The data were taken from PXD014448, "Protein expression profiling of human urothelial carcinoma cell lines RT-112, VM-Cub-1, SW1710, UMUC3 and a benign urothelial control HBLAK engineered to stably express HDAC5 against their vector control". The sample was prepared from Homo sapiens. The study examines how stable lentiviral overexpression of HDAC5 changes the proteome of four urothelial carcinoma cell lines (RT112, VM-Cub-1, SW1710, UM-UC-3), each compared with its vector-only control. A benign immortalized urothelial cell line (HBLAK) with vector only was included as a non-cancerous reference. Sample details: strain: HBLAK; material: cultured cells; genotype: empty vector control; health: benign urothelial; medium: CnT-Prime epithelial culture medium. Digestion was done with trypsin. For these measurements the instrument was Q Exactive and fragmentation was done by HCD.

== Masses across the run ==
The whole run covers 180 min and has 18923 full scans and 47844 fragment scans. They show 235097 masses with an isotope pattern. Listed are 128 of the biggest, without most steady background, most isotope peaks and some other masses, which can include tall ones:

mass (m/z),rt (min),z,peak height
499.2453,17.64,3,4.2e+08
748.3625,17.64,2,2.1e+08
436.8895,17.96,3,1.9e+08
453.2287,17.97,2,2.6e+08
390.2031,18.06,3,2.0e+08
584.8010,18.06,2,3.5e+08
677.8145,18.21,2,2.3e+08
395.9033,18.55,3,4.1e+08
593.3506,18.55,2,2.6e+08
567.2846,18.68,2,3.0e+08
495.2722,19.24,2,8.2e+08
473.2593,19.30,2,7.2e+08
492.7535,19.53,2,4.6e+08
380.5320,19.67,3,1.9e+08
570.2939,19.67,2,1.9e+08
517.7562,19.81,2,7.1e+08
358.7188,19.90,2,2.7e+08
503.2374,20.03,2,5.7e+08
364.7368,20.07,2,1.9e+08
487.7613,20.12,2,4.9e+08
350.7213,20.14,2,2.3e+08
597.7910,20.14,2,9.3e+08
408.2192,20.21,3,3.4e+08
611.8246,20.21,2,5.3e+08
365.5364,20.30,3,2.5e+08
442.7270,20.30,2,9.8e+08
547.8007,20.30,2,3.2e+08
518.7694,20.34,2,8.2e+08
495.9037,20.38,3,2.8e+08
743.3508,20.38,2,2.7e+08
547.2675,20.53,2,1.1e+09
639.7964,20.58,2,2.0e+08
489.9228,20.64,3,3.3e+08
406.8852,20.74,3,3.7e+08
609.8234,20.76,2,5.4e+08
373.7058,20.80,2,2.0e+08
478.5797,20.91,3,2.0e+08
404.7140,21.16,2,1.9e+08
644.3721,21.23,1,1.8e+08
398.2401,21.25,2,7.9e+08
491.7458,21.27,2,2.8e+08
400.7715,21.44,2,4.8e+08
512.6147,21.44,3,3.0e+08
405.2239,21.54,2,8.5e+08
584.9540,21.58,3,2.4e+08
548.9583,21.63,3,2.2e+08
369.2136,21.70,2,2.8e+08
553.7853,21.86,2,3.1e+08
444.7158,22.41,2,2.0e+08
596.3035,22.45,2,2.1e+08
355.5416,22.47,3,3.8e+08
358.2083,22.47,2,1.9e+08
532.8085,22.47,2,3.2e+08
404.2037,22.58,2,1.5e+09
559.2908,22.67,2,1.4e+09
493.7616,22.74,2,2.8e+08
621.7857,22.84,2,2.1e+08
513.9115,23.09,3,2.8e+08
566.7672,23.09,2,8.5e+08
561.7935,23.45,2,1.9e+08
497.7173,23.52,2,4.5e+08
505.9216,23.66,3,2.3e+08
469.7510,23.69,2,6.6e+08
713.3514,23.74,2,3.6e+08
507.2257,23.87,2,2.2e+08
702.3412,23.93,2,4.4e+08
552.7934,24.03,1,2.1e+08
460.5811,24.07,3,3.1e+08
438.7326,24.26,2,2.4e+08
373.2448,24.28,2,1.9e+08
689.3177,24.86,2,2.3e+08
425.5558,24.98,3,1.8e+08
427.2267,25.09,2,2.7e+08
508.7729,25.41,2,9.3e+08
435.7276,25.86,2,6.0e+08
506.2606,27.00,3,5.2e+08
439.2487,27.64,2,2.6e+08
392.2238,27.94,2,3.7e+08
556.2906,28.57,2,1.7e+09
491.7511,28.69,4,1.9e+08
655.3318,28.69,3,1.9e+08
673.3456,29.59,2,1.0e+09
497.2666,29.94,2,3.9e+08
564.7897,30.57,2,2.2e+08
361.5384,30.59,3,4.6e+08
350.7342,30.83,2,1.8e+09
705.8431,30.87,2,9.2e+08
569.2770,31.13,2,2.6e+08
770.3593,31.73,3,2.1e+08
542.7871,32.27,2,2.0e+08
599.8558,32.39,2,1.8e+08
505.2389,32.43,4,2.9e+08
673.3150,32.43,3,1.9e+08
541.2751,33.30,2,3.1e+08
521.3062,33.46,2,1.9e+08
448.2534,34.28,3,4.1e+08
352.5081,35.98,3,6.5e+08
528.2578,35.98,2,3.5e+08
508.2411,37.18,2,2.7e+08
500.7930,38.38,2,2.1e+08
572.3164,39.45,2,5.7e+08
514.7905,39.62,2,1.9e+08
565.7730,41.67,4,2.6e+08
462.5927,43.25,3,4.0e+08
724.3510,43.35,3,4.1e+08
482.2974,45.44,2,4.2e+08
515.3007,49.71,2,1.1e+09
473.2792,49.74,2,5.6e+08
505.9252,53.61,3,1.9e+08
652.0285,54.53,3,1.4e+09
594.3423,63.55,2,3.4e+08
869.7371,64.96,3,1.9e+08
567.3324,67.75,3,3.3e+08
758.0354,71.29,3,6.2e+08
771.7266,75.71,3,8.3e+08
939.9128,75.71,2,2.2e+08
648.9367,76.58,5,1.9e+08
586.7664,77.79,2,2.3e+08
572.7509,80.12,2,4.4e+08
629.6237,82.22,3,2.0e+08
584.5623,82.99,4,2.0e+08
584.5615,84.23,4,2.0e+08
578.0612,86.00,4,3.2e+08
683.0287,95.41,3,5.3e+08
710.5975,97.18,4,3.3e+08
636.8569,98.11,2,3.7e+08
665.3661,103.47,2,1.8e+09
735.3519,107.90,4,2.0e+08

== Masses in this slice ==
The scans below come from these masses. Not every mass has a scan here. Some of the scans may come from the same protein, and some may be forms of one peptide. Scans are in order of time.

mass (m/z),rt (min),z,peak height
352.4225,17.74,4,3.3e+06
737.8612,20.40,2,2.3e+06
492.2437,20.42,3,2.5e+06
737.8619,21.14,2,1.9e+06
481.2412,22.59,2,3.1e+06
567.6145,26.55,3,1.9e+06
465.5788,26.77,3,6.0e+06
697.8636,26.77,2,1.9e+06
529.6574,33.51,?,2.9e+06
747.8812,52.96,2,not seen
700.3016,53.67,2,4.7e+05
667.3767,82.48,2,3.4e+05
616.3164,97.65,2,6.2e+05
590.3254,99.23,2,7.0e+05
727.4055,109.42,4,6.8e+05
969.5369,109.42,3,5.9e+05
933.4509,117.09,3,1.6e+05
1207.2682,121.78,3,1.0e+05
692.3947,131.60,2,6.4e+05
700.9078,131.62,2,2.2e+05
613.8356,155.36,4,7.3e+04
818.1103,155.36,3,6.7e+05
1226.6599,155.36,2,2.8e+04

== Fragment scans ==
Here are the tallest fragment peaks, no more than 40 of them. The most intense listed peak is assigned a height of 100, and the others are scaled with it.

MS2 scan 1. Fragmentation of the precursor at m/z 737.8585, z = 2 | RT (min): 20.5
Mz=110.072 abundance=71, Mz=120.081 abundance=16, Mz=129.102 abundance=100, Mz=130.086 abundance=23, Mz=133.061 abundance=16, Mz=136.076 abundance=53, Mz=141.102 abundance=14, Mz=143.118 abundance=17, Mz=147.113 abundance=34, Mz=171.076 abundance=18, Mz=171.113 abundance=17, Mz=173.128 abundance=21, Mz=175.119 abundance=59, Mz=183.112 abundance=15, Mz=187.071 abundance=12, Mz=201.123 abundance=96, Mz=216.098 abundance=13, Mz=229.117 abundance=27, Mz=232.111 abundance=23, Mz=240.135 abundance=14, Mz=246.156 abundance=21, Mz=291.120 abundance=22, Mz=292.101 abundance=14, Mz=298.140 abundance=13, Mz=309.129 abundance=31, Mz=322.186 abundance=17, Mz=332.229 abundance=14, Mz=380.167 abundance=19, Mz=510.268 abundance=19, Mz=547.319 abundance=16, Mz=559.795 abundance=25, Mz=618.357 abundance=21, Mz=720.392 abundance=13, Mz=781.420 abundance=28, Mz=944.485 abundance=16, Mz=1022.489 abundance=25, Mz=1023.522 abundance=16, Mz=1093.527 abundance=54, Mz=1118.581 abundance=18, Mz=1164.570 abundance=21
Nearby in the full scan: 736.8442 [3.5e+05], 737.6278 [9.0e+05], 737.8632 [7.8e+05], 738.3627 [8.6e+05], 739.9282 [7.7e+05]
Candidates:
- DISTNYYASQK(+57.02)K | fairly confident
Protein: Endoplasmin (HSP90B1, P14625)
Interpreted peaks:
Mz=110.072 abundance=71 annotation=unknown, Mz=120.081 abundance=16 annotation=unknown, Mz=129.102 abundance=100 annotation=y1-H2O, Mz=130.086 abundance=23 annotation=y1-NH3, Mz=133.061 abundance=16 annotation=unknown, Mz=136.076 abundance=53 annotation=Y immonium, Mz=141.102 abundance=14 annotation=unknown, Mz=143.118 abundance=17 annotation=unknown, Mz=147.113 abundance=34 annotation=y1, Mz=171.076 abundance=18 annotation=unknown, Mz=171.113 abundance=17 annotation=unknown, Mz=173.128 abundance=21 annotation=unknown, Mz=175.119 abundance=59 annotation=unknown, Mz=183.112 abundance=15 annotation=unknown, Mz=187.071 abundance=12 annotation=unknown, Mz=201.123 abundance=96 annotation=a2, Mz=216.098 abundance=13 annotation=unknown, Mz=229.117 abundance=27 annotation=b2, Mz=232.111 abundance=23 annotation=unknown, Mz=240.135 abundance=14 annotation=unknown, Mz=246.156 abundance=21 annotation=unknown, Mz=291.120 abundance=22 annotation=unknown, Mz=292.101 abundance=14 annotation=unknown, Mz=298.140 abundance=13 annotation=b3-H2O, Mz=309.129 abundance=31 annotation=unknown, Mz=322.186 abundance=17 annotation=unknown, Mz=332.229 abundance=14 annotation=y2, Mz=380.167 abundance=19 annotation=unknown, Mz=510.268 abundance=19 annotation=unknown, Mz=547.319 abundance=16 annotation=y4, Mz=559.795 abundance=25 annotation=unknown, Mz=618.357 abundance=21 annotation=y5, Mz=720.392 abundance=13 annotation=unknown, Mz=781.420 abundance=28 annotation=y6, Mz=944.485 abundance=16 annotation=y7, Mz=1022.489 abundance=25 annotation=unknown, Mz=1023.522 abundance=16 annotation=unknown, Mz=1093.527 abundance=54 annotation=unknown, Mz=1118.581 abundance=18 annotation=unknown, Mz=1164.570 abundance=21 annotation=unknown

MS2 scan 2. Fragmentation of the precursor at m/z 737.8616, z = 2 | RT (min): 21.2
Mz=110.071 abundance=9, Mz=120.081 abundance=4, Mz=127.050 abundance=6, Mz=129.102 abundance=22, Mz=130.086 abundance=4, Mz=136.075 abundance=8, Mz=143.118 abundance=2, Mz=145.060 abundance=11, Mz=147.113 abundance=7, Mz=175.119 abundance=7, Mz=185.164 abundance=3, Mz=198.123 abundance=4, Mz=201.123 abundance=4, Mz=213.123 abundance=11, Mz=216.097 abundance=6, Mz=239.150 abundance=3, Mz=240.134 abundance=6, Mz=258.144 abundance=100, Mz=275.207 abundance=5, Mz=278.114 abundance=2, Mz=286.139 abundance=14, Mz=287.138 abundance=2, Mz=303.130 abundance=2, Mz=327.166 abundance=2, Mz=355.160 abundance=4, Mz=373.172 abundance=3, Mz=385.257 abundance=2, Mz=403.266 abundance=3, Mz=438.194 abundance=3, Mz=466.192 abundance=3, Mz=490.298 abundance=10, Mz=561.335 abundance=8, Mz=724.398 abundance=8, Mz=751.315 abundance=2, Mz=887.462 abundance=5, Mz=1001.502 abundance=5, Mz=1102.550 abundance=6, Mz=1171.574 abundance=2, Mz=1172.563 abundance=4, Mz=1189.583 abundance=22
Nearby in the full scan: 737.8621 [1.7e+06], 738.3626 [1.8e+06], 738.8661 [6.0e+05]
Candidates:
- (+57.02)-DISTNYYASQKK | tentative
Protein: Endoplasmin (HSP90B1, P14625), if the peptide is right
Interpreted peaks:
Mz=110.071 abundance=9 annotation=unknown, Mz=120.081 abundance=4 annotation=unknown, Mz=127.050 abundance=6 annotation=unknown, Mz=129.102 abundance=22 annotation=y1-H2O, Mz=130.086 abundance=4 annotation=y1-NH3, Mz=136.075 abundance=8 annotation=Y immonium, Mz=143.118 abundance=2 annotation=unknown, Mz=145.060 abundance=11 annotation=a1, Mz=147.113 abundance=7 annotation=y1, Mz=175.119 abundance=7 annotation=unknown, Mz=185.164 abundance=3 annotation=unknown, Mz=198.123 abundance=4 annotation=unknown, Mz=201.123 abundance=4 annotation=internal IS, Mz=213.123 abundance=11 annotation=unknown, Mz=216.097 abundance=6 annotation=internal TN, Mz=239.150 abundance=3 annotation=unknown, Mz=240.134 abundance=6 annotation=unknown, Mz=258.144 abundance=100 annotation=a2, Mz=275.207 abundance=5 annotation=y2, Mz=278.114 abundance=2 annotation=internal NY, Mz=286.139 abundance=14 annotation=b2, Mz=287.138 abundance=2 annotation=unknown, Mz=303.130 abundance=2 annotation=internal STN, Mz=327.166 abundance=2 annotation=unknown, Mz=355.160 abundance=4 annotation=b3-H2O, Mz=373.172 abundance=3 annotation=b3, Mz=385.257 abundance=2 annotation=y3-H2O, Mz=403.266 abundance=3 annotation=y3, Mz=438.194 abundance=3 annotation=unknown, Mz=466.192 abundance=3 annotation=internal STNY, Mz=490.298 abundance=10 annotation=y4, Mz=561.335 abundance=8 annotation=y5, Mz=724.398 abundance=8 annotation=y6, Mz=751.315 abundance=2 annotation=unknown, Mz=887.462 abundance=5 annotation=y7, Mz=1001.502 abundance=5 annotation=y8, Mz=1102.550 abundance=6 annotation=y9, Mz=1171.574 abundance=2 annotation=y10-H2O, Mz=1172.563 abundance=4 annotation=y10-NH3, Mz=1189.583 abundance=22 annotation=y10

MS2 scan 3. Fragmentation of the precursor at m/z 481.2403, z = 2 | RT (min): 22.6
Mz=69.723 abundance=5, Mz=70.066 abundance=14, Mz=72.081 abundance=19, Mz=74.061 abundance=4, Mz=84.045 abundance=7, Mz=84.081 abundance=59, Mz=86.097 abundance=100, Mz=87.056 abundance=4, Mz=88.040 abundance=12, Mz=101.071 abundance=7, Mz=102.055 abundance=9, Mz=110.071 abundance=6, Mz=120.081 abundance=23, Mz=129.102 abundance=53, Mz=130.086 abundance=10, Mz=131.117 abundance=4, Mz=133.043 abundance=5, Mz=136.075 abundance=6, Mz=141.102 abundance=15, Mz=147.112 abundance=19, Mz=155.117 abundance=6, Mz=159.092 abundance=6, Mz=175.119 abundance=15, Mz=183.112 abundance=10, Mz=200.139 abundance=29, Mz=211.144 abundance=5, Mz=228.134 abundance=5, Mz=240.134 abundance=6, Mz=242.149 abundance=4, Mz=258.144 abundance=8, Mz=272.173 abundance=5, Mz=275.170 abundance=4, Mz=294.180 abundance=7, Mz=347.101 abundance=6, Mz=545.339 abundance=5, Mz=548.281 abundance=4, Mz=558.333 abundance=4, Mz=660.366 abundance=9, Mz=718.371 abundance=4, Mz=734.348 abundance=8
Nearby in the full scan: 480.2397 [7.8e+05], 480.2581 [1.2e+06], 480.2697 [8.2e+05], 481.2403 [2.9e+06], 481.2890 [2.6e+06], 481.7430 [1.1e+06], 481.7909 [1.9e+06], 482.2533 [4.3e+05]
Candidates:
- NLADC(+57.02)LQK | confident
Protein: Large ribosomal subunit protein mL62 (MRPL58, Q14197)
Interpreted peaks:
Mz=69.723 abundance=5 annotation=unknown, Mz=70.066 abundance=14 annotation=unknown, Mz=72.081 abundance=19 annotation=unknown, Mz=74.061 abundance=4 annotation=unknown, Mz=84.045 abundance=7 annotation=Q-NH3 immonium, Mz=84.081 abundance=59 annotation=K-NH3 immonium, Mz=86.097 abundance=100 annotation=L/I immonium, Mz=87.056 abundance=4 annotation=a1, Mz=88.040 abundance=12 annotation=D immonium, Mz=101.071 abundance=7 annotation=Q immonium, Mz=102.055 abundance=9 annotation=unknown, Mz=110.071 abundance=6 annotation=unknown, Mz=120.081 abundance=23 annotation=unknown, Mz=129.102 abundance=53 annotation=y1-H2O, Mz=130.086 abundance=10 annotation=y1-NH3, Mz=131.117 abundance=4 annotation=unknown, Mz=133.043 abundance=5 annotation=C(cam) immonium, Mz=136.075 abundance=6 annotation=unknown, Mz=141.102 abundance=15 annotation=unknown, Mz=147.112 abundance=19 annotation=y1, Mz=155.117 abundance=6 annotation=unknown, Mz=159.092 abundance=6 annotation=unknown, Mz=175.119 abundance=15 annotation=unknown, Mz=183.112 abundance=10 annotation=unknown, Mz=200.139 abundance=29 annotation=a2, Mz=211.144 abundance=5 annotation=unknown, Mz=228.134 abundance=5 annotation=b2, Mz=240.134 abundance=6 annotation=unknown, Mz=242.149 abundance=4 annotation=unknown, Mz=258.144 abundance=8 annotation=y2-NH3, Mz=272.173 abundance=5 annotation=unknown, Mz=275.170 abundance=4 annotation=y2, Mz=294.180 abundance=7 annotation=unknown, Mz=347.101 abundance=6 annotation=internal ADC(+57.02), Mz=545.339 abundance=5 annotation=unknown, Mz=548.281 abundance=4 annotation=y4, Mz=558.333 abundance=4 annotation=unknown, Mz=660.366 abundance=9 annotation=unknown, Mz=718.371 abundance=4 annotation=unknown, Mz=734.348 abundance=8 annotation=y6

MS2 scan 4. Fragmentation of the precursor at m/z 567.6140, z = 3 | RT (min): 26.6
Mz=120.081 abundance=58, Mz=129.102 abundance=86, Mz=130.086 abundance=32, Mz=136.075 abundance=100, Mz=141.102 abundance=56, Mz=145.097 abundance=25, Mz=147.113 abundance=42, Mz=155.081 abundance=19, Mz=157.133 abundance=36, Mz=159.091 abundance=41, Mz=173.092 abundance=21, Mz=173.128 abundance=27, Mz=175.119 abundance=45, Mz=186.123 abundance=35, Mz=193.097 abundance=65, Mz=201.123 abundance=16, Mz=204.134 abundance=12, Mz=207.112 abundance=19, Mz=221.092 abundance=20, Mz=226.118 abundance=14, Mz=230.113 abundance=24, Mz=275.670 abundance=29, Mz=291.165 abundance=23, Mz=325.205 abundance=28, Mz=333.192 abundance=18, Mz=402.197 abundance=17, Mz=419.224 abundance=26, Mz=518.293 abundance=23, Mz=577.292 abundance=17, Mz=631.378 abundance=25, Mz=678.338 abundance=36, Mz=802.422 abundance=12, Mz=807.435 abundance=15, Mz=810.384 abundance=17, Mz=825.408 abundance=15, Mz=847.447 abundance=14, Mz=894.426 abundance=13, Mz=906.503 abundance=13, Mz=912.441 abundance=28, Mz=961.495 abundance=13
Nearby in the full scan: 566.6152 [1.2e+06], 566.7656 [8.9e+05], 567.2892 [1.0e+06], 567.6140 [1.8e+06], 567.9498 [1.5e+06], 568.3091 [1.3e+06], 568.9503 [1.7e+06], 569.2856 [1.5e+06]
Candidates:
- (+57.02)-KIADDKYNDTFWK | doubtful
- K(+57.02)IADDKYNDTFWK | doubtful
Protein: Endoplasmin (HSP90B1, P14625), if the peptide is right
Interpreted peaks for the leading candidate:
Mz=120.081 abundance=58 annotation=F immonium, Mz=129.102 abundance=86 annotation=y1-H2O, Mz=130.086 abundance=32 annotation=y1-NH3, Mz=136.075 abundance=100 annotation=Y immonium, Mz=141.102 abundance=56 annotation=b2-H2O^2, Mz=145.097 abundance=25 annotation=unknown, Mz=147.113 abundance=42 annotation=y1, Mz=155.081 abundance=19 annotation=unknown, Mz=157.133 abundance=36 annotation=unknown, Mz=159.091 abundance=41 annotation=W immonium, Mz=173.092 abundance=21 annotation=unknown, Mz=173.128 abundance=27 annotation=unknown, Mz=175.119 abundance=45 annotation=unknown, Mz=186.123 abundance=35 annotation=b1, Mz=193.097 abundance=65 annotation=unknown, Mz=201.123 abundance=16 annotation=unknown, Mz=204.134 abundance=12 annotation=unknown, Mz=207.112 abundance=19 annotation=unknown, Mz=221.092 abundance=20 annotation=unknown, Mz=226.118 abundance=14 annotation=unknown, Mz=230.113 abundance=24 annotation=unknown, Mz=275.670 abundance=29 annotation=unknown, Mz=291.165 abundance=23 annotation=unknown, Mz=325.205 abundance=28 annotation=unknown, Mz=333.192 abundance=18 annotation=y2, Mz=402.197 abundance=17 annotation=unknown, Mz=419.224 abundance=26 annotation=unknown, Mz=518.293 abundance=23 annotation=unknown, Mz=577.292 abundance=17 annotation=unknown, Mz=631.378 abundance=25 annotation=unknown, Mz=678.338 abundance=36 annotation=y5-H2O, Mz=802.422 abundance=12 annotation=unknown, Mz=807.435 abundance=15 annotation=unknown, Mz=810.384 abundance=17 annotation=y6, Mz=825.408 abundance=15 annotation=unknown, Mz=847.447 abundance=14 annotation=unknown, Mz=894.426 abundance=13 annotation=unknown, Mz=906.503 abundance=13 annotation=unknown, Mz=912.441 abundance=28 annotation=unknown, Mz=961.495 abundance=13 annotation=unknown

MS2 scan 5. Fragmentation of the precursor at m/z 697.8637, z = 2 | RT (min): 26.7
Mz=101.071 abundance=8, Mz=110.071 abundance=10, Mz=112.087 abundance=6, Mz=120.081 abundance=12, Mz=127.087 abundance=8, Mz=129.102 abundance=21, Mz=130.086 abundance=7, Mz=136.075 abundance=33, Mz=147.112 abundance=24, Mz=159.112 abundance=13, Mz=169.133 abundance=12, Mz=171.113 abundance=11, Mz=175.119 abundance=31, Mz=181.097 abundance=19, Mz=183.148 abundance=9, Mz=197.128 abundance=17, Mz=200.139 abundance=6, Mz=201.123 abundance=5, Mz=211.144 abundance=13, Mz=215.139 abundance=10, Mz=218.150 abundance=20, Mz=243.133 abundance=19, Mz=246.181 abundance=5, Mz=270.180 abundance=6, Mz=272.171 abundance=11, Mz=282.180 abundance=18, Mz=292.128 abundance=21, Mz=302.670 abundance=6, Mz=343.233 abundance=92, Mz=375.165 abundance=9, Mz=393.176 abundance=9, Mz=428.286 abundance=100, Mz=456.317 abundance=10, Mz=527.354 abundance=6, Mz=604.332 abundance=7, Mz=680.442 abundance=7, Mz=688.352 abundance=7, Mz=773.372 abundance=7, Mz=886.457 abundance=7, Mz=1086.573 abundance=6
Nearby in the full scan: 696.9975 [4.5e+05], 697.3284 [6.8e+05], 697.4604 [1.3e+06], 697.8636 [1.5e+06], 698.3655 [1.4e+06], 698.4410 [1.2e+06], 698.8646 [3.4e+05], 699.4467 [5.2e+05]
Candidates:
- YQTVIADIC(+57.02)RR | fairly confident
Protein: Squalene synthase (FDFT1, P37268)
Interpreted peaks:
Mz=101.071 abundance=8 annotation=Q immonium, Mz=110.071 abundance=10 annotation=unknown, Mz=112.087 abundance=6 annotation=R-NH3 immonium, Mz=120.081 abundance=12 annotation=unknown, Mz=127.087 abundance=8 annotation=unknown, Mz=129.102 abundance=21 annotation=unknown, Mz=130.086 abundance=7 annotation=unknown, Mz=136.075 abundance=33 annotation=Y immonium, Mz=147.112 abundance=24 annotation=unknown, Mz=159.112 abundance=13 annotation=unknown, Mz=169.133 abundance=12 annotation=unknown, Mz=171.113 abundance=11 annotation=unknown, Mz=175.119 abundance=31 annotation=y1, Mz=181.097 abundance=19 annotation=unknown, Mz=183.148 abundance=9 annotation=unknown, Mz=197.128 abundance=17 annotation=unknown, Mz=200.139 abundance=6 annotation=unknown, Mz=201.123 abundance=5 annotation=unknown, Mz=211.144 abundance=13 annotation=unknown, Mz=215.139 abundance=10 annotation=unknown, Mz=218.150 abundance=20 annotation=unknown, Mz=243.133 abundance=19 annotation=unknown, Mz=246.181 abundance=5 annotation=unknown, Mz=270.180 abundance=6 annotation=unknown, Mz=272.171 abundance=11 annotation=unknown, Mz=282.180 abundance=18 annotation=unknown, Mz=292.128 abundance=21 annotation=b2, Mz=302.670 abundance=6 annotation=unknown, Mz=343.233 abundance=92 annotation=unknown, Mz=375.165 abundance=9 annotation=b3-H2O, Mz=393.176 abundance=9 annotation=b3, Mz=428.286 abundance=100 annotation=unknown, Mz=456.317 abundance=10 annotation=unknown, Mz=527.354 abundance=6 annotation=unknown, Mz=604.332 abundance=7 annotation=y4, Mz=680.442 abundance=7 annotation=unknown, Mz=688.352 abundance=7 annotation=unknown, Mz=773.372 abundance=7 annotation=b7-H2O, Mz=886.457 abundance=7 annotation=b8-H2O, Mz=1086.573 abundance=6 annotation=y9-NH3

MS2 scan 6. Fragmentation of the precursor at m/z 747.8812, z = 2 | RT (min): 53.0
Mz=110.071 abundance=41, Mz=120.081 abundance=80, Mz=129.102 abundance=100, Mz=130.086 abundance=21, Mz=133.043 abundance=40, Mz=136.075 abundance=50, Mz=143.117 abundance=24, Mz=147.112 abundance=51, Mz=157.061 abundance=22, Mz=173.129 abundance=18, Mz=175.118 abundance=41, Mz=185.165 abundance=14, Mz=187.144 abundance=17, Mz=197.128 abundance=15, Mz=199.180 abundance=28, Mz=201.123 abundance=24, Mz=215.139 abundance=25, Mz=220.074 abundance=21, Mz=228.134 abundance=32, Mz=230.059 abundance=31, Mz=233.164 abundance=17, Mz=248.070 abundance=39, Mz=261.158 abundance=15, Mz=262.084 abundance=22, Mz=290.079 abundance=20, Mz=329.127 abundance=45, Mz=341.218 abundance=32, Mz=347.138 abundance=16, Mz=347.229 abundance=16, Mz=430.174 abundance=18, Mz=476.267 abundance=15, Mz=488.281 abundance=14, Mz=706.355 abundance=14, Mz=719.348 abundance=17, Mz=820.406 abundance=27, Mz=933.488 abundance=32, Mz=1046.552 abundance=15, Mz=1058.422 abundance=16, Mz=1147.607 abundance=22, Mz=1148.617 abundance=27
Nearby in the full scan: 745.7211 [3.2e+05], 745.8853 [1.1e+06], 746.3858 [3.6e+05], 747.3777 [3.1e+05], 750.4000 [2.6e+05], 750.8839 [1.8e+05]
Candidates: unidentified

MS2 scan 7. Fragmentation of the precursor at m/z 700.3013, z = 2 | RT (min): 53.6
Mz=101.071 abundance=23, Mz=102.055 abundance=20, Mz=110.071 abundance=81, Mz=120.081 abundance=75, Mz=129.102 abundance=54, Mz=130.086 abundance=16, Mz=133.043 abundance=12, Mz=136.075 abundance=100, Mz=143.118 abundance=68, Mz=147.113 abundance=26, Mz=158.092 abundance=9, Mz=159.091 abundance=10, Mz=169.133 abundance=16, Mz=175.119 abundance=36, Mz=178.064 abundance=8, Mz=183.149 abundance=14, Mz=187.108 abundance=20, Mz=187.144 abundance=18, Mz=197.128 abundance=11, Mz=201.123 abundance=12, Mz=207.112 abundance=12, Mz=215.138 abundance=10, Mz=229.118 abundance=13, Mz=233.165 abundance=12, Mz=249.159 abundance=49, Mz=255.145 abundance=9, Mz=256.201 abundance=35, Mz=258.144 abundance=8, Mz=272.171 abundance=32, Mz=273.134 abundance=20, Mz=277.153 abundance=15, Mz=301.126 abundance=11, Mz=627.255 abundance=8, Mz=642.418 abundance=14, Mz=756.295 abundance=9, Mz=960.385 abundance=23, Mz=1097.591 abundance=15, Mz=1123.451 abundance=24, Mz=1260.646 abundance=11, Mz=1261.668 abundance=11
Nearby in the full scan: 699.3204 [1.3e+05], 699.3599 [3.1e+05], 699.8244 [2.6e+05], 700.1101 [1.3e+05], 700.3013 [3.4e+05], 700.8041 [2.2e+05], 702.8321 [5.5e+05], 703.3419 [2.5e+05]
Candidates:
- YLYGFEEYC(+57.02)R | confident
Protein: AT-rich interactive domain-containing protein 4B (ARID4B, Q4LE39) (or a close relative)
Interpreted peaks:
Mz=101.071 abundance=23 annotation=unknown, Mz=102.055 abundance=20 annotation=E immonium, Mz=110.071 abundance=81 annotation=unknown, Mz=120.081 abundance=75 annotation=F immonium, Mz=129.102 abundance=54 annotation=unknown, Mz=130.086 abundance=16 annotation=unknown, Mz=133.043 abundance=12 annotation=C(cam) immonium, Mz=136.075 abundance=100 annotation=Y immonium, Mz=143.118 abundance=68 annotation=unknown, Mz=147.113 abundance=26 annotation=unknown, Mz=158.092 abundance=9 annotation=y1-NH3, Mz=159.091 abundance=10 annotation=unknown, Mz=169.133 abundance=16 annotation=unknown, Mz=175.119 abundance=36 annotation=y1, Mz=178.064 abundance=8 annotation=unknown, Mz=183.149 abundance=14 annotation=unknown, Mz=187.108 abundance=20 annotation=unknown, Mz=187.144 abundance=18 annotation=unknown, Mz=197.128 abundance=11 annotation=unknown, Mz=201.123 abundance=12 annotation=unknown, Mz=207.112 abundance=12 annotation=unknown, Mz=215.138 abundance=10 annotation=unknown, Mz=229.118 abundance=13 annotation=unknown, Mz=233.165 abundance=12 annotation=unknown, Mz=249.159 abundance=49 annotation=a2, Mz=255.145 abundance=9 annotation=unknown, Mz=256.201 abundance=35 annotation=unknown, Mz=258.144 abundance=8 annotation=unknown, Mz=272.171 abundance=32 annotation=unknown, Mz=273.134 abundance=20 annotation=unknown, Mz=277.153 abundance=15 annotation=b2, Mz=301.126 abundance=11 annotation=unknown, Mz=627.255 abundance=8 annotation=y4, Mz=642.418 abundance=14 annotation=unknown, Mz=756.295 abundance=9 annotation=y5, Mz=960.385 abundance=23 annotation=y7, Mz=1097.591 abundance=15 annotation=unknown, Mz=1123.451 abundance=24 annotation=y8, Mz=1260.646 abundance=11 annotation=unknown, Mz=1261.668 abundance=11 annotation=unknown

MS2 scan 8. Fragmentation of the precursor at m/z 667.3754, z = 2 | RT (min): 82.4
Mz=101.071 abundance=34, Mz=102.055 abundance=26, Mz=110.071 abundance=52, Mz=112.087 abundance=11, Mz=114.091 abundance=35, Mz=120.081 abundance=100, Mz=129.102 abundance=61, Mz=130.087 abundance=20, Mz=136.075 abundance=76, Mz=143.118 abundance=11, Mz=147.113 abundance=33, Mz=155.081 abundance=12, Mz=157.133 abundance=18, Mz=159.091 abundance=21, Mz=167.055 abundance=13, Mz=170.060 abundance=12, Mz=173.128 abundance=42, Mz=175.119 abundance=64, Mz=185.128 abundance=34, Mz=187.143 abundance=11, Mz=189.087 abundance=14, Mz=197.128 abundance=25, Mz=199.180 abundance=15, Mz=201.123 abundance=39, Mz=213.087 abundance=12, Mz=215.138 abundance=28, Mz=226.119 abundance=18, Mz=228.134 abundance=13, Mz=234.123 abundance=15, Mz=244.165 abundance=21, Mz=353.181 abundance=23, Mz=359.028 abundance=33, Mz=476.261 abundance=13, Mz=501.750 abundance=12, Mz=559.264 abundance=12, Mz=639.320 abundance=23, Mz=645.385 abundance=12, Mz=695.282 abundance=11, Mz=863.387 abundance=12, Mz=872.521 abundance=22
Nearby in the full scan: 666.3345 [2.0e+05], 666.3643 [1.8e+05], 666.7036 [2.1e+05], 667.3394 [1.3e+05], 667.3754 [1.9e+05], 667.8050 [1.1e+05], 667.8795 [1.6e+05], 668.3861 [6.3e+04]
Candidates:
- SLNFGAVGALSGIK | fairly confident
Protein: Threonine aspartase 1 (TASP1, Q9H6P5)
Interpreted peaks:
Mz=101.071 abundance=34 annotation=unknown, Mz=102.055 abundance=26 annotation=unknown, Mz=110.071 abundance=52 annotation=unknown, Mz=112.087 abundance=11 annotation=unknown, Mz=114.091 abundance=35 annotation=unknown, Mz=120.081 abundance=100 annotation=F immonium, Mz=129.102 abundance=61 annotation=y1-H2O, Mz=130.087 abundance=20 annotation=y1-NH3, Mz=136.075 abundance=76 annotation=unknown, Mz=143.118 abundance=11 annotation=unknown, Mz=147.113 abundance=33 annotation=y1, Mz=155.081 abundance=12 annotation=unknown, Mz=157.133 abundance=18 annotation=unknown, Mz=159.091 abundance=21 annotation=unknown, Mz=167.055 abundance=13 annotation=unknown, Mz=170.060 abundance=12 annotation=unknown, Mz=173.128 abundance=42 annotation=a2, Mz=175.119 abundance=64 annotation=unknown, Mz=185.128 abundance=34 annotation=unknown, Mz=187.143 abundance=11 annotation=unknown, Mz=189.087 abundance=14 annotation=unknown, Mz=197.128 abundance=25 annotation=unknown, Mz=199.180 abundance=15 annotation=unknown, Mz=201.123 abundance=39 annotation=b2, Mz=213.087 abundance=12 annotation=unknown, Mz=215.138 abundance=28 annotation=unknown, Mz=226.119 abundance=18 annotation=unknown, Mz=228.134 abundance=13 annotation=internal GAV, Mz=234.123 abundance=15 annotation=unknown, Mz=244.165 abundance=21 annotation=unknown, Mz=353.181 abundance=23 annotation=unknown, Mz=359.028 abundance=33 annotation=unknown, Mz=476.261 abundance=13 annotation=unknown, Mz=501.750 abundance=12 annotation=unknown, Mz=559.264 abundance=12 annotation=unknown, Mz=639.320 abundance=23 annotation=unknown, Mz=645.385 abundance=12 annotation=y7, Mz=695.282 abundance=11 annotation=unknown, Mz=863.387 abundance=12 annotation=unknown, Mz=872.521 abundance=22 annotation=y10

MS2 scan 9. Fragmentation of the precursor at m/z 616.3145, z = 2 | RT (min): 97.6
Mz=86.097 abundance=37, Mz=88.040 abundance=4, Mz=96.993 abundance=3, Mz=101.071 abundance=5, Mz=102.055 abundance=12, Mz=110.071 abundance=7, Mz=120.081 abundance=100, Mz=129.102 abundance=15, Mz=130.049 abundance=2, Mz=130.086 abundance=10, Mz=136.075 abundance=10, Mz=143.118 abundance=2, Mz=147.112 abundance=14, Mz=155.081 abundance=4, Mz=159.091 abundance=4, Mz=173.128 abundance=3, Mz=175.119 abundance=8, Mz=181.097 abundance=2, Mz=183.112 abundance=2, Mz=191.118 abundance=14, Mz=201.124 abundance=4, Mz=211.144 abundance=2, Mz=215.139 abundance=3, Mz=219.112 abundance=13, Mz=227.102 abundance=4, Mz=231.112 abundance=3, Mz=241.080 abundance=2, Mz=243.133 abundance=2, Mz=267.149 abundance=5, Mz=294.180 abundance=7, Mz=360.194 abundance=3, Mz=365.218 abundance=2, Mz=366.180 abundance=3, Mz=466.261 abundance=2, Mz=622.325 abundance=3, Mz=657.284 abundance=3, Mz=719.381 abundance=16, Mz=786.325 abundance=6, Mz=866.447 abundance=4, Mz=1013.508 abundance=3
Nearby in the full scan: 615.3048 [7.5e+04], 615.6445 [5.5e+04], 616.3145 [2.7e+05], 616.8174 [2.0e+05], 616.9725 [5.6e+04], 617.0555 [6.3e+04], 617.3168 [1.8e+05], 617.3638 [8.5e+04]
Candidates:
- AFFFPSFNVR | confident
Protein: GPI ethanolamine phosphate transferase 3, catalytic subunit (PIGO, Q8TEQ8)
Interpreted peaks:
Mz=86.097 abundance=37 annotation=unknown, Mz=88.040 abundance=4 annotation=unknown, Mz=96.993 abundance=3 annotation=unknown, Mz=101.071 abundance=5 annotation=unknown, Mz=102.055 abundance=12 annotation=unknown, Mz=110.071 abundance=7 annotation=unknown, Mz=120.081 abundance=100 annotation=F immonium, Mz=129.102 abundance=15 annotation=unknown, Mz=130.049 abundance=2 annotation=unknown, Mz=130.086 abundance=10 annotation=unknown, Mz=136.075 abundance=10 annotation=unknown, Mz=143.118 abundance=2 annotation=unknown, Mz=147.112 abundance=14 annotation=unknown, Mz=155.081 abundance=4 annotation=unknown, Mz=159.091 abundance=4 annotation=unknown, Mz=173.128 abundance=3 annotation=unknown, Mz=175.119 abundance=8 annotation=y1, Mz=181.097 abundance=2 annotation=unknown, Mz=183.112 abundance=2 annotation=unknown, Mz=191.118 abundance=14 annotation=a2, Mz=201.124 abundance=4 annotation=unknown, Mz=211.144 abundance=2 annotation=unknown, Mz=215.139 abundance=3 annotation=unknown, Mz=219.112 abundance=13 annotation=b2, Mz=227.102 abundance=4 annotation=unknown, Mz=231.112 abundance=3 annotation=unknown, Mz=241.080 abundance=2 annotation=unknown, Mz=243.133 abundance=2 annotation=unknown, Mz=267.149 abundance=5 annotation=unknown, Mz=294.180 abundance=7 annotation=unknown, Mz=360.194 abundance=3 annotation=y6^2, Mz=365.218 abundance=2 annotation=unknown, Mz=366.180 abundance=3 annotation=b3, Mz=466.261 abundance=2 annotation=unknown, Mz=622.325 abundance=3 annotation=y5, Mz=657.284 abundance=3 annotation=unknown, Mz=719.381 abundance=16 annotation=y6, Mz=786.325 abundance=6 annotation=unknown, Mz=866.447 abundance=4 annotation=y7, Mz=1013.508 abundance=3 annotation=y8

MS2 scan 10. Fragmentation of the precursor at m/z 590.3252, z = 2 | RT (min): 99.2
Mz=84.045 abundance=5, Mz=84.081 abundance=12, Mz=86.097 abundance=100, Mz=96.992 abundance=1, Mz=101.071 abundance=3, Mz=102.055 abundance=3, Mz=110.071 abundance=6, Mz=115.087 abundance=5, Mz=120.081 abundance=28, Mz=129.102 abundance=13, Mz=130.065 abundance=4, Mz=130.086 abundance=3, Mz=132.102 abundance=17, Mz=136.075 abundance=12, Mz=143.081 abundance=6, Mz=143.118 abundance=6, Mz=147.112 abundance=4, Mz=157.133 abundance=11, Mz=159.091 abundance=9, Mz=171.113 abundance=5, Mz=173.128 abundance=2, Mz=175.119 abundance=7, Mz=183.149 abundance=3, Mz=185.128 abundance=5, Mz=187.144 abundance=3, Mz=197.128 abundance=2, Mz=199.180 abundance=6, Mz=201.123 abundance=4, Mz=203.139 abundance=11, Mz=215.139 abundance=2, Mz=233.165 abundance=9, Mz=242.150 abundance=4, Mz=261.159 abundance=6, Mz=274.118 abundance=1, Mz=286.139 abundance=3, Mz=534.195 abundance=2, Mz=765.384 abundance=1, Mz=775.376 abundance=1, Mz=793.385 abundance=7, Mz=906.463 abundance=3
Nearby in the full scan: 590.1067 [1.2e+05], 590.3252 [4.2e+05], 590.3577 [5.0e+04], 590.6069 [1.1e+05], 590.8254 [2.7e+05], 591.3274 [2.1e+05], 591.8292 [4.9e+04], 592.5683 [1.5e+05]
Candidates:
- KIDYSWIAAL | fairly confident
Protein: WD repeat-containing protein 75 (WDR75, Q8IWA0)
Interpreted peaks:
Mz=84.045 abundance=5 annotation=unknown, Mz=84.081 abundance=12 annotation=K-NH3 immonium, Mz=86.097 abundance=100 annotation=L/I immonium, Mz=96.992 abundance=1 annotation=unknown, Mz=101.071 abundance=3 annotation=unknown, Mz=102.055 abundance=3 annotation=unknown, Mz=110.071 abundance=6 annotation=unknown, Mz=115.087 abundance=5 annotation=internal AA-CO, Mz=120.081 abundance=28 annotation=unknown, Mz=129.102 abundance=13 annotation=unknown, Mz=130.065 abundance=4 annotation=unknown, Mz=130.086 abundance=3 annotation=unknown, Mz=132.102 abundance=17 annotation=y1, Mz=136.075 abundance=12 annotation=Y immonium, Mz=143.081 abundance=6 annotation=internal AA, Mz=143.118 abundance=6 annotation=unknown, Mz=147.112 abundance=4 annotation=unknown, Mz=157.133 abundance=11 annotation=unknown, Mz=159.091 abundance=9 annotation=W immonium, Mz=171.113 abundance=5 annotation=unknown, Mz=173.128 abundance=2 annotation=unknown, Mz=175.119 abundance=7 annotation=unknown, Mz=183.149 abundance=3 annotation=unknown, Mz=185.128 abundance=5 annotation=y2-H2O, Mz=187.144 abundance=3 annotation=unknown, Mz=197.128 abundance=2 annotation=unknown, Mz=199.180 abundance=6 annotation=unknown, Mz=201.123 abundance=4 annotation=unknown, Mz=203.139 abundance=11 annotation=y2, Mz=215.139 abundance=2 annotation=unknown, Mz=233.165 abundance=9 annotation=unknown, Mz=242.150 abundance=4 annotation=unknown, Mz=261.159 abundance=6 annotation=unknown, Mz=274.118 abundance=1 annotation=internal SW, Mz=286.139 abundance=3 annotation=unknown, Mz=534.195 abundance=2 annotation=unknown, Mz=765.384 abundance=1 annotation=unknown, Mz=775.376 abundance=1 annotation=b6-H2O, Mz=793.385 abundance=7 annotation=b6, Mz=906.463 abundance=3 annotation=b7

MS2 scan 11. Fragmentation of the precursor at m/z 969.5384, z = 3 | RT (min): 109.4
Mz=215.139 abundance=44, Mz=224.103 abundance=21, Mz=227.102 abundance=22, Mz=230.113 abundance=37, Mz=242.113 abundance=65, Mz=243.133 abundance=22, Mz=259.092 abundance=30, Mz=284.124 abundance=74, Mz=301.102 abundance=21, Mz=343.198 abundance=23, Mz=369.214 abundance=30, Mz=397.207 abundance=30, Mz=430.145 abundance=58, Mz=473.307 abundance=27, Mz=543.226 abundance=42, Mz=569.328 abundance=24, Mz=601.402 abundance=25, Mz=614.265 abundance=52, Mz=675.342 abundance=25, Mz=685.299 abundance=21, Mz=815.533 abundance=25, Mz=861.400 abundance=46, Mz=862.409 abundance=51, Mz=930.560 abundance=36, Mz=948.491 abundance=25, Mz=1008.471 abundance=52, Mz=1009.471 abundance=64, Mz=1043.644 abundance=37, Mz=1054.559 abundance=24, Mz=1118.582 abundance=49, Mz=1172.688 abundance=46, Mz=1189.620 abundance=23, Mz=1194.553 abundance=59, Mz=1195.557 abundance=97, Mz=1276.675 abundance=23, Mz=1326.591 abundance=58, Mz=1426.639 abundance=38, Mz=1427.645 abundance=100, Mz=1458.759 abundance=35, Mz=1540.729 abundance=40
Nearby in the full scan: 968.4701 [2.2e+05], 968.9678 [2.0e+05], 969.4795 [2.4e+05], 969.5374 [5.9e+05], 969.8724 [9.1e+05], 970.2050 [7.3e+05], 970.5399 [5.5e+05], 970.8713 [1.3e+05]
Candidates:
- GTTITLVLKEEASDYLELDTIKNLVK | fairly confident
Protein: Endoplasmin (HSP90B1, P14625)
Interpreted peaks:
Mz=215.139 abundance=44 annotation=unknown, Mz=224.103 abundance=21 annotation=unknown, Mz=227.102 abundance=22 annotation=unknown, Mz=230.113 abundance=37 annotation=unknown, Mz=242.113 abundance=65 annotation=b3-H2O, Mz=243.133 abundance=22 annotation=unknown, Mz=259.092 abundance=30 annotation=unknown, Mz=284.124 abundance=74 annotation=unknown, Mz=301.102 abundance=21 annotation=unknown, Mz=343.198 abundance=23 annotation=unknown, Mz=369.214 abundance=30 annotation=unknown, Mz=397.207 abundance=30 annotation=unknown, Mz=430.145 abundance=58 annotation=unknown, Mz=473.307 abundance=27 annotation=y4, Mz=543.226 abundance=42 annotation=unknown, Mz=569.328 abundance=24 annotation=b6-H2O, Mz=601.402 abundance=25 annotation=y5, Mz=614.265 abundance=52 annotation=unknown, Mz=675.342 abundance=25 annotation=unknown, Mz=685.299 abundance=21 annotation=unknown, Mz=815.533 abundance=25 annotation=y7, Mz=861.400 abundance=46 annotation=unknown, Mz=862.409 abundance=51 annotation=unknown, Mz=930.560 abundance=36 annotation=y8, Mz=948.491 abundance=25 annotation=unknown, Mz=1008.471 abundance=52 annotation=unknown, Mz=1009.471 abundance=64 annotation=unknown, Mz=1043.644 abundance=37 annotation=y9, Mz=1054.559 abundance=24 annotation=y18^2, Mz=1118.582 abundance=49 annotation=unknown, Mz=1172.688 abundance=46 annotation=y10, Mz=1189.620 abundance=23 annotation=unknown, Mz=1194.553 abundance=59 annotation=unknown, Mz=1195.557 abundance=97 annotation=unknown, Mz=1276.675 abundance=23 annotation=unknown, Mz=1326.591 abundance=58 annotation=unknown, Mz=1426.639 abundance=38 annotation=unknown, Mz=1427.645 abundance=100 annotation=unknown, Mz=1458.759 abundance=35 annotation=b14, Mz=1540.729 abundance=40 annotation=unknown

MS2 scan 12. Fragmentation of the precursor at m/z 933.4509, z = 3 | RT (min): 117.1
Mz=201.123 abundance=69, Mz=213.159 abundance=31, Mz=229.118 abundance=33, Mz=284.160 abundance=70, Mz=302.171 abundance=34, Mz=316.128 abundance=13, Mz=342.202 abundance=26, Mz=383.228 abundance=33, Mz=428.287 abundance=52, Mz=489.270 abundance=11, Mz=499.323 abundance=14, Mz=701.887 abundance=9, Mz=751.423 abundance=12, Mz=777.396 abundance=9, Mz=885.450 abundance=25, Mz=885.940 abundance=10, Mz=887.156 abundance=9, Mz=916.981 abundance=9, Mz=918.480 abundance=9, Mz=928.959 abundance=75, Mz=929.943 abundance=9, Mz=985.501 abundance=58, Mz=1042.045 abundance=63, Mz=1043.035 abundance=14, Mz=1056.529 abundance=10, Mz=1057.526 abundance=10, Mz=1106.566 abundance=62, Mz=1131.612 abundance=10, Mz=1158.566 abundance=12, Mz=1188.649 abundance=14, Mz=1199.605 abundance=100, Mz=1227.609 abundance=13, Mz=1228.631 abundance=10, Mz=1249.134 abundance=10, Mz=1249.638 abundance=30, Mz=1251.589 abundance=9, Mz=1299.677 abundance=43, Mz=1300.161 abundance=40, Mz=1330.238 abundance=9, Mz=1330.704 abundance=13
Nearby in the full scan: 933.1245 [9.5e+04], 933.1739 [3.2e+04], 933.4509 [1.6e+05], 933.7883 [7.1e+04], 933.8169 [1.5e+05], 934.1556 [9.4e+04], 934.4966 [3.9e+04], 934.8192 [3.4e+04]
Candidates:
- IVEFLQSFDEITAM(+15.99)TGDGVN(+0.98)DAPALK | leaning
Protein: Sarcoplasmic/endoplasmic reticulum calcium ATPase 2 (ATP2A2, P16615), if the peptide is right
Interpreted peaks:
Mz=201.123 abundance=69 annotation=unknown, Mz=213.159 abundance=31 annotation=b2, Mz=229.118 abundance=33 annotation=unknown, Mz=284.160 abundance=70 annotation=unknown, Mz=302.171 abundance=34 annotation=unknown, Mz=316.128 abundance=13 annotation=unknown, Mz=342.202 abundance=26 annotation=b3, Mz=383.228 abundance=33 annotation=unknown, Mz=428.287 abundance=52 annotation=y4, Mz=489.270 abundance=11 annotation=b4, Mz=499.323 abundance=14 annotation=y5, Mz=701.887 abundance=9 annotation=unknown, Mz=751.423 abundance=12 annotation=unknown, Mz=777.396 abundance=9 annotation=unknown, Mz=885.450 abundance=25 annotation=unknown, Mz=885.940 abundance=10 annotation=unknown, Mz=887.156 abundance=9 annotation=unknown, Mz=916.981 abundance=9 annotation=unknown, Mz=918.480 abundance=9 annotation=unknown, Mz=928.959 abundance=75 annotation=unknown, Mz=929.943 abundance=9 annotation=unknown, Mz=985.501 abundance=58 annotation=unknown, Mz=1042.045 abundance=63 annotation=unknown, Mz=1043.035 abundance=14 annotation=unknown, Mz=1056.529 abundance=10 annotation=unknown, Mz=1057.526 abundance=10 annotation=unknown, Mz=1106.566 abundance=62 annotation=unknown, Mz=1131.612 abundance=10 annotation=unknown, Mz=1158.566 abundance=12 annotation=y12, Mz=1188.649 abundance=14 annotation=unknown, Mz=1199.605 abundance=100 annotation=unknown, Mz=1227.609 abundance=13 annotation=unknown, Mz=1228.631 abundance=10 annotation=unknown, Mz=1249.134 abundance=10 annotation=unknown, Mz=1249.638 abundance=30 annotation=unknown, Mz=1251.589 abundance=9 annotation=unknown, Mz=1299.677 abundance=43 annotation=unknown, Mz=1300.161 abundance=40 annotation=unknown, Mz=1330.238 abundance=9 annotation=unknown, Mz=1330.704 abundance=13 annotation=unknown

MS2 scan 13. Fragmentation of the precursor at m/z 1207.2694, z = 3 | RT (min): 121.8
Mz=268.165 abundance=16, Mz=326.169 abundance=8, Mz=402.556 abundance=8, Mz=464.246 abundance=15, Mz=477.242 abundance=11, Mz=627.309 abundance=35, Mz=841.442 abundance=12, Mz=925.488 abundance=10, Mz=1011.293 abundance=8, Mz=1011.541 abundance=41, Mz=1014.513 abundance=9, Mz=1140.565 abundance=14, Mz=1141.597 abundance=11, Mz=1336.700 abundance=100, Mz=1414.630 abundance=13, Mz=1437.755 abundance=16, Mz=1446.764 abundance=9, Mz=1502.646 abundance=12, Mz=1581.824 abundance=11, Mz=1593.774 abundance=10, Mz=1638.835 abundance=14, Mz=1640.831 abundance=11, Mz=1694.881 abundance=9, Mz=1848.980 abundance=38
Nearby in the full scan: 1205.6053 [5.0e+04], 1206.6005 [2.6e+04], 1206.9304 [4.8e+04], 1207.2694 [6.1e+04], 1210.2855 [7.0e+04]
Candidates:
- APVPIDDNFC(+57.02)GLDINQPLGGSTPVEGLTLYTTSR picked at isotope +2 | fairly confident
Protein: Plexin-A2 (PLXNA2, O75051)
Interpreted peaks:
Mz=268.165 abundance=16 annotation=b3, Mz=326.169 abundance=8 annotation=internal PID, Mz=402.556 abundance=8 annotation=unknown, Mz=464.246 abundance=15 annotation=y4, Mz=477.242 abundance=11 annotation=unknown, Mz=627.309 abundance=35 annotation=y5, Mz=841.442 abundance=12 annotation=y7, Mz=925.488 abundance=10 annotation=unknown, Mz=1011.293 abundance=8 annotation=unknown, Mz=1011.541 abundance=41 annotation=y9, Mz=1014.513 abundance=9 annotation=unknown, Mz=1140.565 abundance=14 annotation=unknown, Mz=1141.597 abundance=11 annotation=unknown, Mz=1336.700 abundance=100 annotation=y12, Mz=1414.630 abundance=13 annotation=b13, Mz=1437.755 abundance=16 annotation=y13, Mz=1446.764 abundance=9 annotation=unknown, Mz=1502.646 abundance=12 annotation=unknown, Mz=1581.824 abundance=11 annotation=y15, Mz=1593.774 abundance=10 annotation=unknown, Mz=1638.835 abundance=14 annotation=y16, Mz=1640.831 abundance=11 annotation=unknown, Mz=1694.881 abundance=9 annotation=unknown, Mz=1848.980 abundance=38 annotation=y18

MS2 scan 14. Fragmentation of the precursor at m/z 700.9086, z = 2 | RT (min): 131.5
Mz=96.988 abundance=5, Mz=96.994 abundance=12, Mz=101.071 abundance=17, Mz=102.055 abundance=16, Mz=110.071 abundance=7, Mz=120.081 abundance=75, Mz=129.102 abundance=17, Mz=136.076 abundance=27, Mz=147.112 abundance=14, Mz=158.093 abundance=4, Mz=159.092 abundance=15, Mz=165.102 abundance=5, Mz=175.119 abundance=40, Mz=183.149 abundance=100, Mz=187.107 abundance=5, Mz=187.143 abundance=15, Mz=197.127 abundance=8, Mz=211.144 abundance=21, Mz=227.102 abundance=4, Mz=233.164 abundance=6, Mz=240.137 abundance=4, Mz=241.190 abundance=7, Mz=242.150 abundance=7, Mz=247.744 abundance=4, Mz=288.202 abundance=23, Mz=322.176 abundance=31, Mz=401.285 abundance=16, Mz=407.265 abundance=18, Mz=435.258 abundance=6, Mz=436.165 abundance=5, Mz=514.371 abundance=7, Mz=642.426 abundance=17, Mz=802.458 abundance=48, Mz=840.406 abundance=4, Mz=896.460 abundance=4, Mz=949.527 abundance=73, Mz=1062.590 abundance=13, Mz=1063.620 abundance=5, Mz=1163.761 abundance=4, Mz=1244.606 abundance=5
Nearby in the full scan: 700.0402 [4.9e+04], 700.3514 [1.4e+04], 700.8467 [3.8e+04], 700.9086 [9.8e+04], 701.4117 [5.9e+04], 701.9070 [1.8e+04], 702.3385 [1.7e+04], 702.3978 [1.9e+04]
Candidates:
- QLPIFC(+57.02)QLILR | confident
Protein: Inverted formin-2 (INF2, Q27J81)
Interpreted peaks:
Mz=96.988 abundance=5 annotation=unknown, Mz=96.994 abundance=12 annotation=unknown, Mz=101.071 abundance=17 annotation=a1, Mz=102.055 abundance=16 annotation=unknown, Mz=110.071 abundance=7 annotation=unknown, Mz=120.081 abundance=75 annotation=F immonium, Mz=129.102 abundance=17 annotation=unknown, Mz=136.076 abundance=27 annotation=unknown, Mz=147.112 abundance=14 annotation=unknown, Mz=158.093 abundance=4 annotation=y1-NH3, Mz=159.092 abundance=15 annotation=unknown, Mz=165.102 abundance=5 annotation=unknown, Mz=175.119 abundance=40 annotation=y1, Mz=183.149 abundance=100 annotation=internal LP-CO, Mz=187.107 abundance=5 annotation=unknown, Mz=187.143 abundance=15 annotation=unknown, Mz=197.127 abundance=8 annotation=unknown, Mz=211.144 abundance=21 annotation=internal LP, Mz=227.102 abundance=4 annotation=unknown, Mz=233.164 abundance=6 annotation=unknown, Mz=240.137 abundance=4 annotation=unknown, Mz=241.190 abundance=7 annotation=unknown, Mz=242.150 abundance=7 annotation=b2, Mz=247.744 abundance=4 annotation=unknown, Mz=288.202 abundance=23 annotation=y2, Mz=322.176 abundance=31 annotation=b3-NH3, Mz=401.285 abundance=16 annotation=y3, Mz=407.265 abundance=18 annotation=unknown, Mz=435.258 abundance=6 annotation=b4-NH3, Mz=436.165 abundance=5 annotation=internal FC(+57.02)Q, Mz=514.371 abundance=7 annotation=y4, Mz=642.426 abundance=17 annotation=y5, Mz=802.458 abundance=48 annotation=y6, Mz=840.406 abundance=4 annotation=unknown, Mz=896.460 abundance=4 annotation=unknown, Mz=949.527 abundance=73 annotation=y7, Mz=1062.590 abundance=13 annotation=unknown, Mz=1063.620 abundance=5 annotation=unknown, Mz=1163.761 abundance=4 annotation=unknown, Mz=1244.606 abundance=5 annotation=unknown

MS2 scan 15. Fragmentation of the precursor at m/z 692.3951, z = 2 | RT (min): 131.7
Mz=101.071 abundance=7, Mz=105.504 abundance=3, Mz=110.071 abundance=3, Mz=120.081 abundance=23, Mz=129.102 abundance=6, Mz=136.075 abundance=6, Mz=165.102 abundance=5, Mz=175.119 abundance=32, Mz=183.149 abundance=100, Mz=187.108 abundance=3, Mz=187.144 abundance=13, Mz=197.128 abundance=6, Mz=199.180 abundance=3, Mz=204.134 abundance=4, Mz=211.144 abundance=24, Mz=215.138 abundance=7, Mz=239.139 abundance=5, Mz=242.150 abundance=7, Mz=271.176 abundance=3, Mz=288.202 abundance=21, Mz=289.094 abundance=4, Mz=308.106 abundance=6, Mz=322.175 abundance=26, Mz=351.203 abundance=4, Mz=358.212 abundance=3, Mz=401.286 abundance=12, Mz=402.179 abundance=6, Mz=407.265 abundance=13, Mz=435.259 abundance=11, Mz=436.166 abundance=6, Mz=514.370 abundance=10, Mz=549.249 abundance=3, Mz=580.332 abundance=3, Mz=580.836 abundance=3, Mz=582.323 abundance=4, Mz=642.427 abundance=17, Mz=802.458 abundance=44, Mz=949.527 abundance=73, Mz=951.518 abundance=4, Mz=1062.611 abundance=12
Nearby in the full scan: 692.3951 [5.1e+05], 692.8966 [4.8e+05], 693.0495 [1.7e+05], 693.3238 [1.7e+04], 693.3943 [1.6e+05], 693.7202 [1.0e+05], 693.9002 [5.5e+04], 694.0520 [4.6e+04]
Against scan 14, this peptide measures about 17.03 Da lighter. Recurring here: that scan's y1, y2, y3, y4, y5, y6 and y7.
Candidates:
- (-17.03)-QLPIFC(+57.02)QLILR | confident
Protein: Inverted formin-2 (INF2, Q27J81)
Interpreted peaks:
Mz=101.071 abundance=7 annotation=Q immonium, Mz=105.504 abundance=3 annotation=unknown, Mz=110.071 abundance=3 annotation=unknown, Mz=120.081 abundance=23 annotation=F immonium, Mz=129.102 abundance=6 annotation=unknown, Mz=136.075 abundance=6 annotation=unknown, Mz=165.102 abundance=5 annotation=unknown, Mz=175.119 abundance=32 annotation=y1, Mz=183.149 abundance=100 annotation=internal LP-CO, Mz=187.108 abundance=3 annotation=unknown, Mz=187.144 abundance=13 annotation=unknown, Mz=197.128 abundance=6 annotation=a2, Mz=199.180 abundance=3 annotation=unknown, Mz=204.134 abundance=4 annotation=unknown, Mz=211.144 abundance=24 annotation=internal LP, Mz=215.138 abundance=7 annotation=unknown, Mz=239.139 abundance=5 annotation=unknown, Mz=242.150 abundance=7 annotation=internal QL, Mz=271.176 abundance=3 annotation=y2-NH3, Mz=288.202 abundance=21 annotation=y2, Mz=289.094 abundance=4 annotation=internal C(+57.02)Q, Mz=308.106 abundance=6 annotation=internal FC(+57.02), Mz=322.175 abundance=26 annotation=b3, Mz=351.203 abundance=4 annotation=unknown, Mz=358.212 abundance=3 annotation=internal PIF, Mz=401.286 abundance=12 annotation=y3, Mz=402.179 abundance=6 annotation=internal C(+57.02)QL, Mz=407.265 abundance=13 annotation=a4, Mz=435.259 abundance=11 annotation=b4, Mz=436.166 abundance=6 annotation=internal FC(+57.02)Q, Mz=514.370 abundance=10 annotation=y4, Mz=549.249 abundance=3 annotation=internal IFC(+57.02)Q, Mz=580.332 abundance=3 annotation=y9^2, Mz=580.836 abundance=3 annotation=y9^2 M+1, Mz=582.323 abundance=4 annotation=b5, Mz=642.427 abundance=17 annotation=y5, Mz=802.458 abundance=44 annotation=y6, Mz=949.527 abundance=73 annotation=y7, Mz=951.518 abundance=4 annotation=unknown, Mz=1062.611 abundance=12 annotation=y8

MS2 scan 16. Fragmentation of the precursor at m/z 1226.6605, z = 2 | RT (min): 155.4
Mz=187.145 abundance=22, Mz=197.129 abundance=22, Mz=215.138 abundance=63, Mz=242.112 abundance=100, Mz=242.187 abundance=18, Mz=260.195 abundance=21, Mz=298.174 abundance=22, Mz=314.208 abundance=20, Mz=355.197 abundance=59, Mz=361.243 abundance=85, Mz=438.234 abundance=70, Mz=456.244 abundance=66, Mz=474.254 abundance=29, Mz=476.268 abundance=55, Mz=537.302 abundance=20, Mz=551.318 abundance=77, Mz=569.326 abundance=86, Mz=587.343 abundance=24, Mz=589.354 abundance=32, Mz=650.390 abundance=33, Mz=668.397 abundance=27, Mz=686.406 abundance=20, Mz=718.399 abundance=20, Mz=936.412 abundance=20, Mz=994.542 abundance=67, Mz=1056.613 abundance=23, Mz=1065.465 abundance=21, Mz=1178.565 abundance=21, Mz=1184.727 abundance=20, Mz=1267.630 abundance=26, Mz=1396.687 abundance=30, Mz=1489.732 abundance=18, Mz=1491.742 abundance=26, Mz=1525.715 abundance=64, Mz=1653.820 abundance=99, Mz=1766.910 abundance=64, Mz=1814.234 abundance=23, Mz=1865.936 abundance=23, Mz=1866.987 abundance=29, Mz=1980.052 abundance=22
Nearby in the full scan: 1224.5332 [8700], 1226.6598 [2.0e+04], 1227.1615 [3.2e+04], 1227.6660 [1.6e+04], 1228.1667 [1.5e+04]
Compared with scan 11, this peptide measures about 454.29 Da lighter. Moved by the same mass: scan 11's y7 to 361.24 (y3 here), y8 to 476.27 (y4 here), y9 to 589.35 (y5 here), y10 to 718.40 (y6 here).
Candidates:
- GTTITLVLKEEASDYLELDTIK | confident
Protein: Endoplasmin (HSP90B1, P14625)
Interpreted peaks:
Mz=187.145 abundance=22 annotation=internal TI-CO, Mz=197.129 abundance=22 annotation=internal TI-H2O, Mz=215.138 abundance=63 annotation=internal TI, Mz=242.112 abundance=100 annotation=b3-H2O, Mz=242.187 abundance=18 annotation=y2-H2O, Mz=260.195 abundance=21 annotation=y2, Mz=298.174 abundance=22 annotation=unknown, Mz=314.208 abundance=20 annotation=internal TLV, Mz=355.197 abundance=59 annotation=b4-H2O, Mz=361.243 abundance=85 annotation=y3, Mz=438.234 abundance=70 annotation=unknown, Mz=456.244 abundance=66 annotation=b5-H2O, Mz=474.254 abundance=29 annotation=b5, Mz=476.268 abundance=55 annotation=y4, Mz=537.302 abundance=20 annotation=unknown, Mz=551.318 abundance=77 annotation=unknown, Mz=569.326 abundance=86 annotation=b6-H2O, Mz=587.343 abundance=24 annotation=b6, Mz=589.354 abundance=32 annotation=y5, Mz=650.390 abundance=33 annotation=unknown, Mz=668.397 abundance=27 annotation=b7-H2O, Mz=686.406 abundance=20 annotation=b7, Mz=718.399 abundance=20 annotation=y6, Mz=936.412 abundance=20 annotation=unknown, Mz=994.542 abundance=67 annotation=y8, Mz=1056.613 abundance=23 annotation=b10, Mz=1065.465 abundance=21 annotation=unknown, Mz=1178.565 abundance=21 annotation=unknown, Mz=1184.727 abundance=20 annotation=unknown, Mz=1267.630 abundance=26 annotation=y11, Mz=1396.687 abundance=30 annotation=y12, Mz=1489.732 abundance=18 annotation=unknown, Mz=1491.742 abundance=26 annotation=unknown, Mz=1525.715 abundance=64 annotation=y13, Mz=1653.820 abundance=99 annotation=y14, Mz=1766.910 abundance=64 annotation=y15, Mz=1814.234 abundance=23 annotation=unknown, Mz=1865.936 abundance=23 annotation=unknown, Mz=1866.987 abundance=29 annotation=unknown, Mz=1980.052 abundance=22 annotation=unknown

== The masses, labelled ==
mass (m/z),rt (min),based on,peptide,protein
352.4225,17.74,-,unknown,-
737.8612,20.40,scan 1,DISTNYYASQK(+57.02)K,HSP90B1
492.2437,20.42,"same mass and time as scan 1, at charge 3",DISTNYYASQK(+57.02)K,HSP90B1
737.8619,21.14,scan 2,(+57.02)-DISTNYYASQKK (uncertain),"HSP90B1, if the peptide is right"
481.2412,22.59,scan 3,NLADC(+57.02)LQK,MRPL58
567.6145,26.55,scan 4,(+57.02)-KIADDKYNDTFWK (only a guess),"HSP90B1, if the peptide is right"
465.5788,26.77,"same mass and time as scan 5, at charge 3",YQTVIADIC(+57.02)RR,FDFT1
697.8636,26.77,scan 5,YQTVIADIC(+57.02)RR,FDFT1
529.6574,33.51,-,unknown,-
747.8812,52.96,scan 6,unknown,-
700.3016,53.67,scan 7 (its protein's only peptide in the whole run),YLYGFEEYC(+57.02)R,ARID4B (or a close relative) (rests on one peptide)
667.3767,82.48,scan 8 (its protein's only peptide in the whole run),SLNFGAVGALSGIK,TASP1 (rests on one peptide)
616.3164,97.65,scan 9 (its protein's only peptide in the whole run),AFFFPSFNVR,PIGO (rests on one peptide)
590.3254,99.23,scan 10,KIDYSWIAAL,WDR75
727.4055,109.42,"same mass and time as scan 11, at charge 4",GTTITLVLKEEASDYLELDTIKNLVK,HSP90B1
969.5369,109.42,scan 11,GTTITLVLKEEASDYLELDTIKNLVK,HSP90B1
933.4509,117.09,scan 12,IVEFLQSFDEITAM(+15.99)TGDGVN(+0.98)DAPALK (uncertain),"ATP2A2, if the peptide is right"
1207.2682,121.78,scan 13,APVPIDDNFC(+57.02)GLDINQPLGGSTPVEGLTLYTTSR picked at isotope +2,PLXNA2
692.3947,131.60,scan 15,(-17.03)-QLPIFC(+57.02)QLILR,INF2
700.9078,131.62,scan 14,QLPIFC(+57.02)QLILR,INF2
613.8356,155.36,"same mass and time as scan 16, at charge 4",GTTITLVLKEEASDYLELDTIK,HSP90B1
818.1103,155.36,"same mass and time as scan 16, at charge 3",GTTITLVLKEEASDYLELDTIK,HSP90B1
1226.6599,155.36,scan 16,GTTITLVLKEEASDYLELDTIK,HSP90B1

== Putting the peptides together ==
- Scans 1, 11 and 16: 3 peptides of Endoplasmin (HSP90B1, P14625). These scans cover residues 244-269 and 672-683 of its 803 residues. Scans 2 and 4 may belong here too.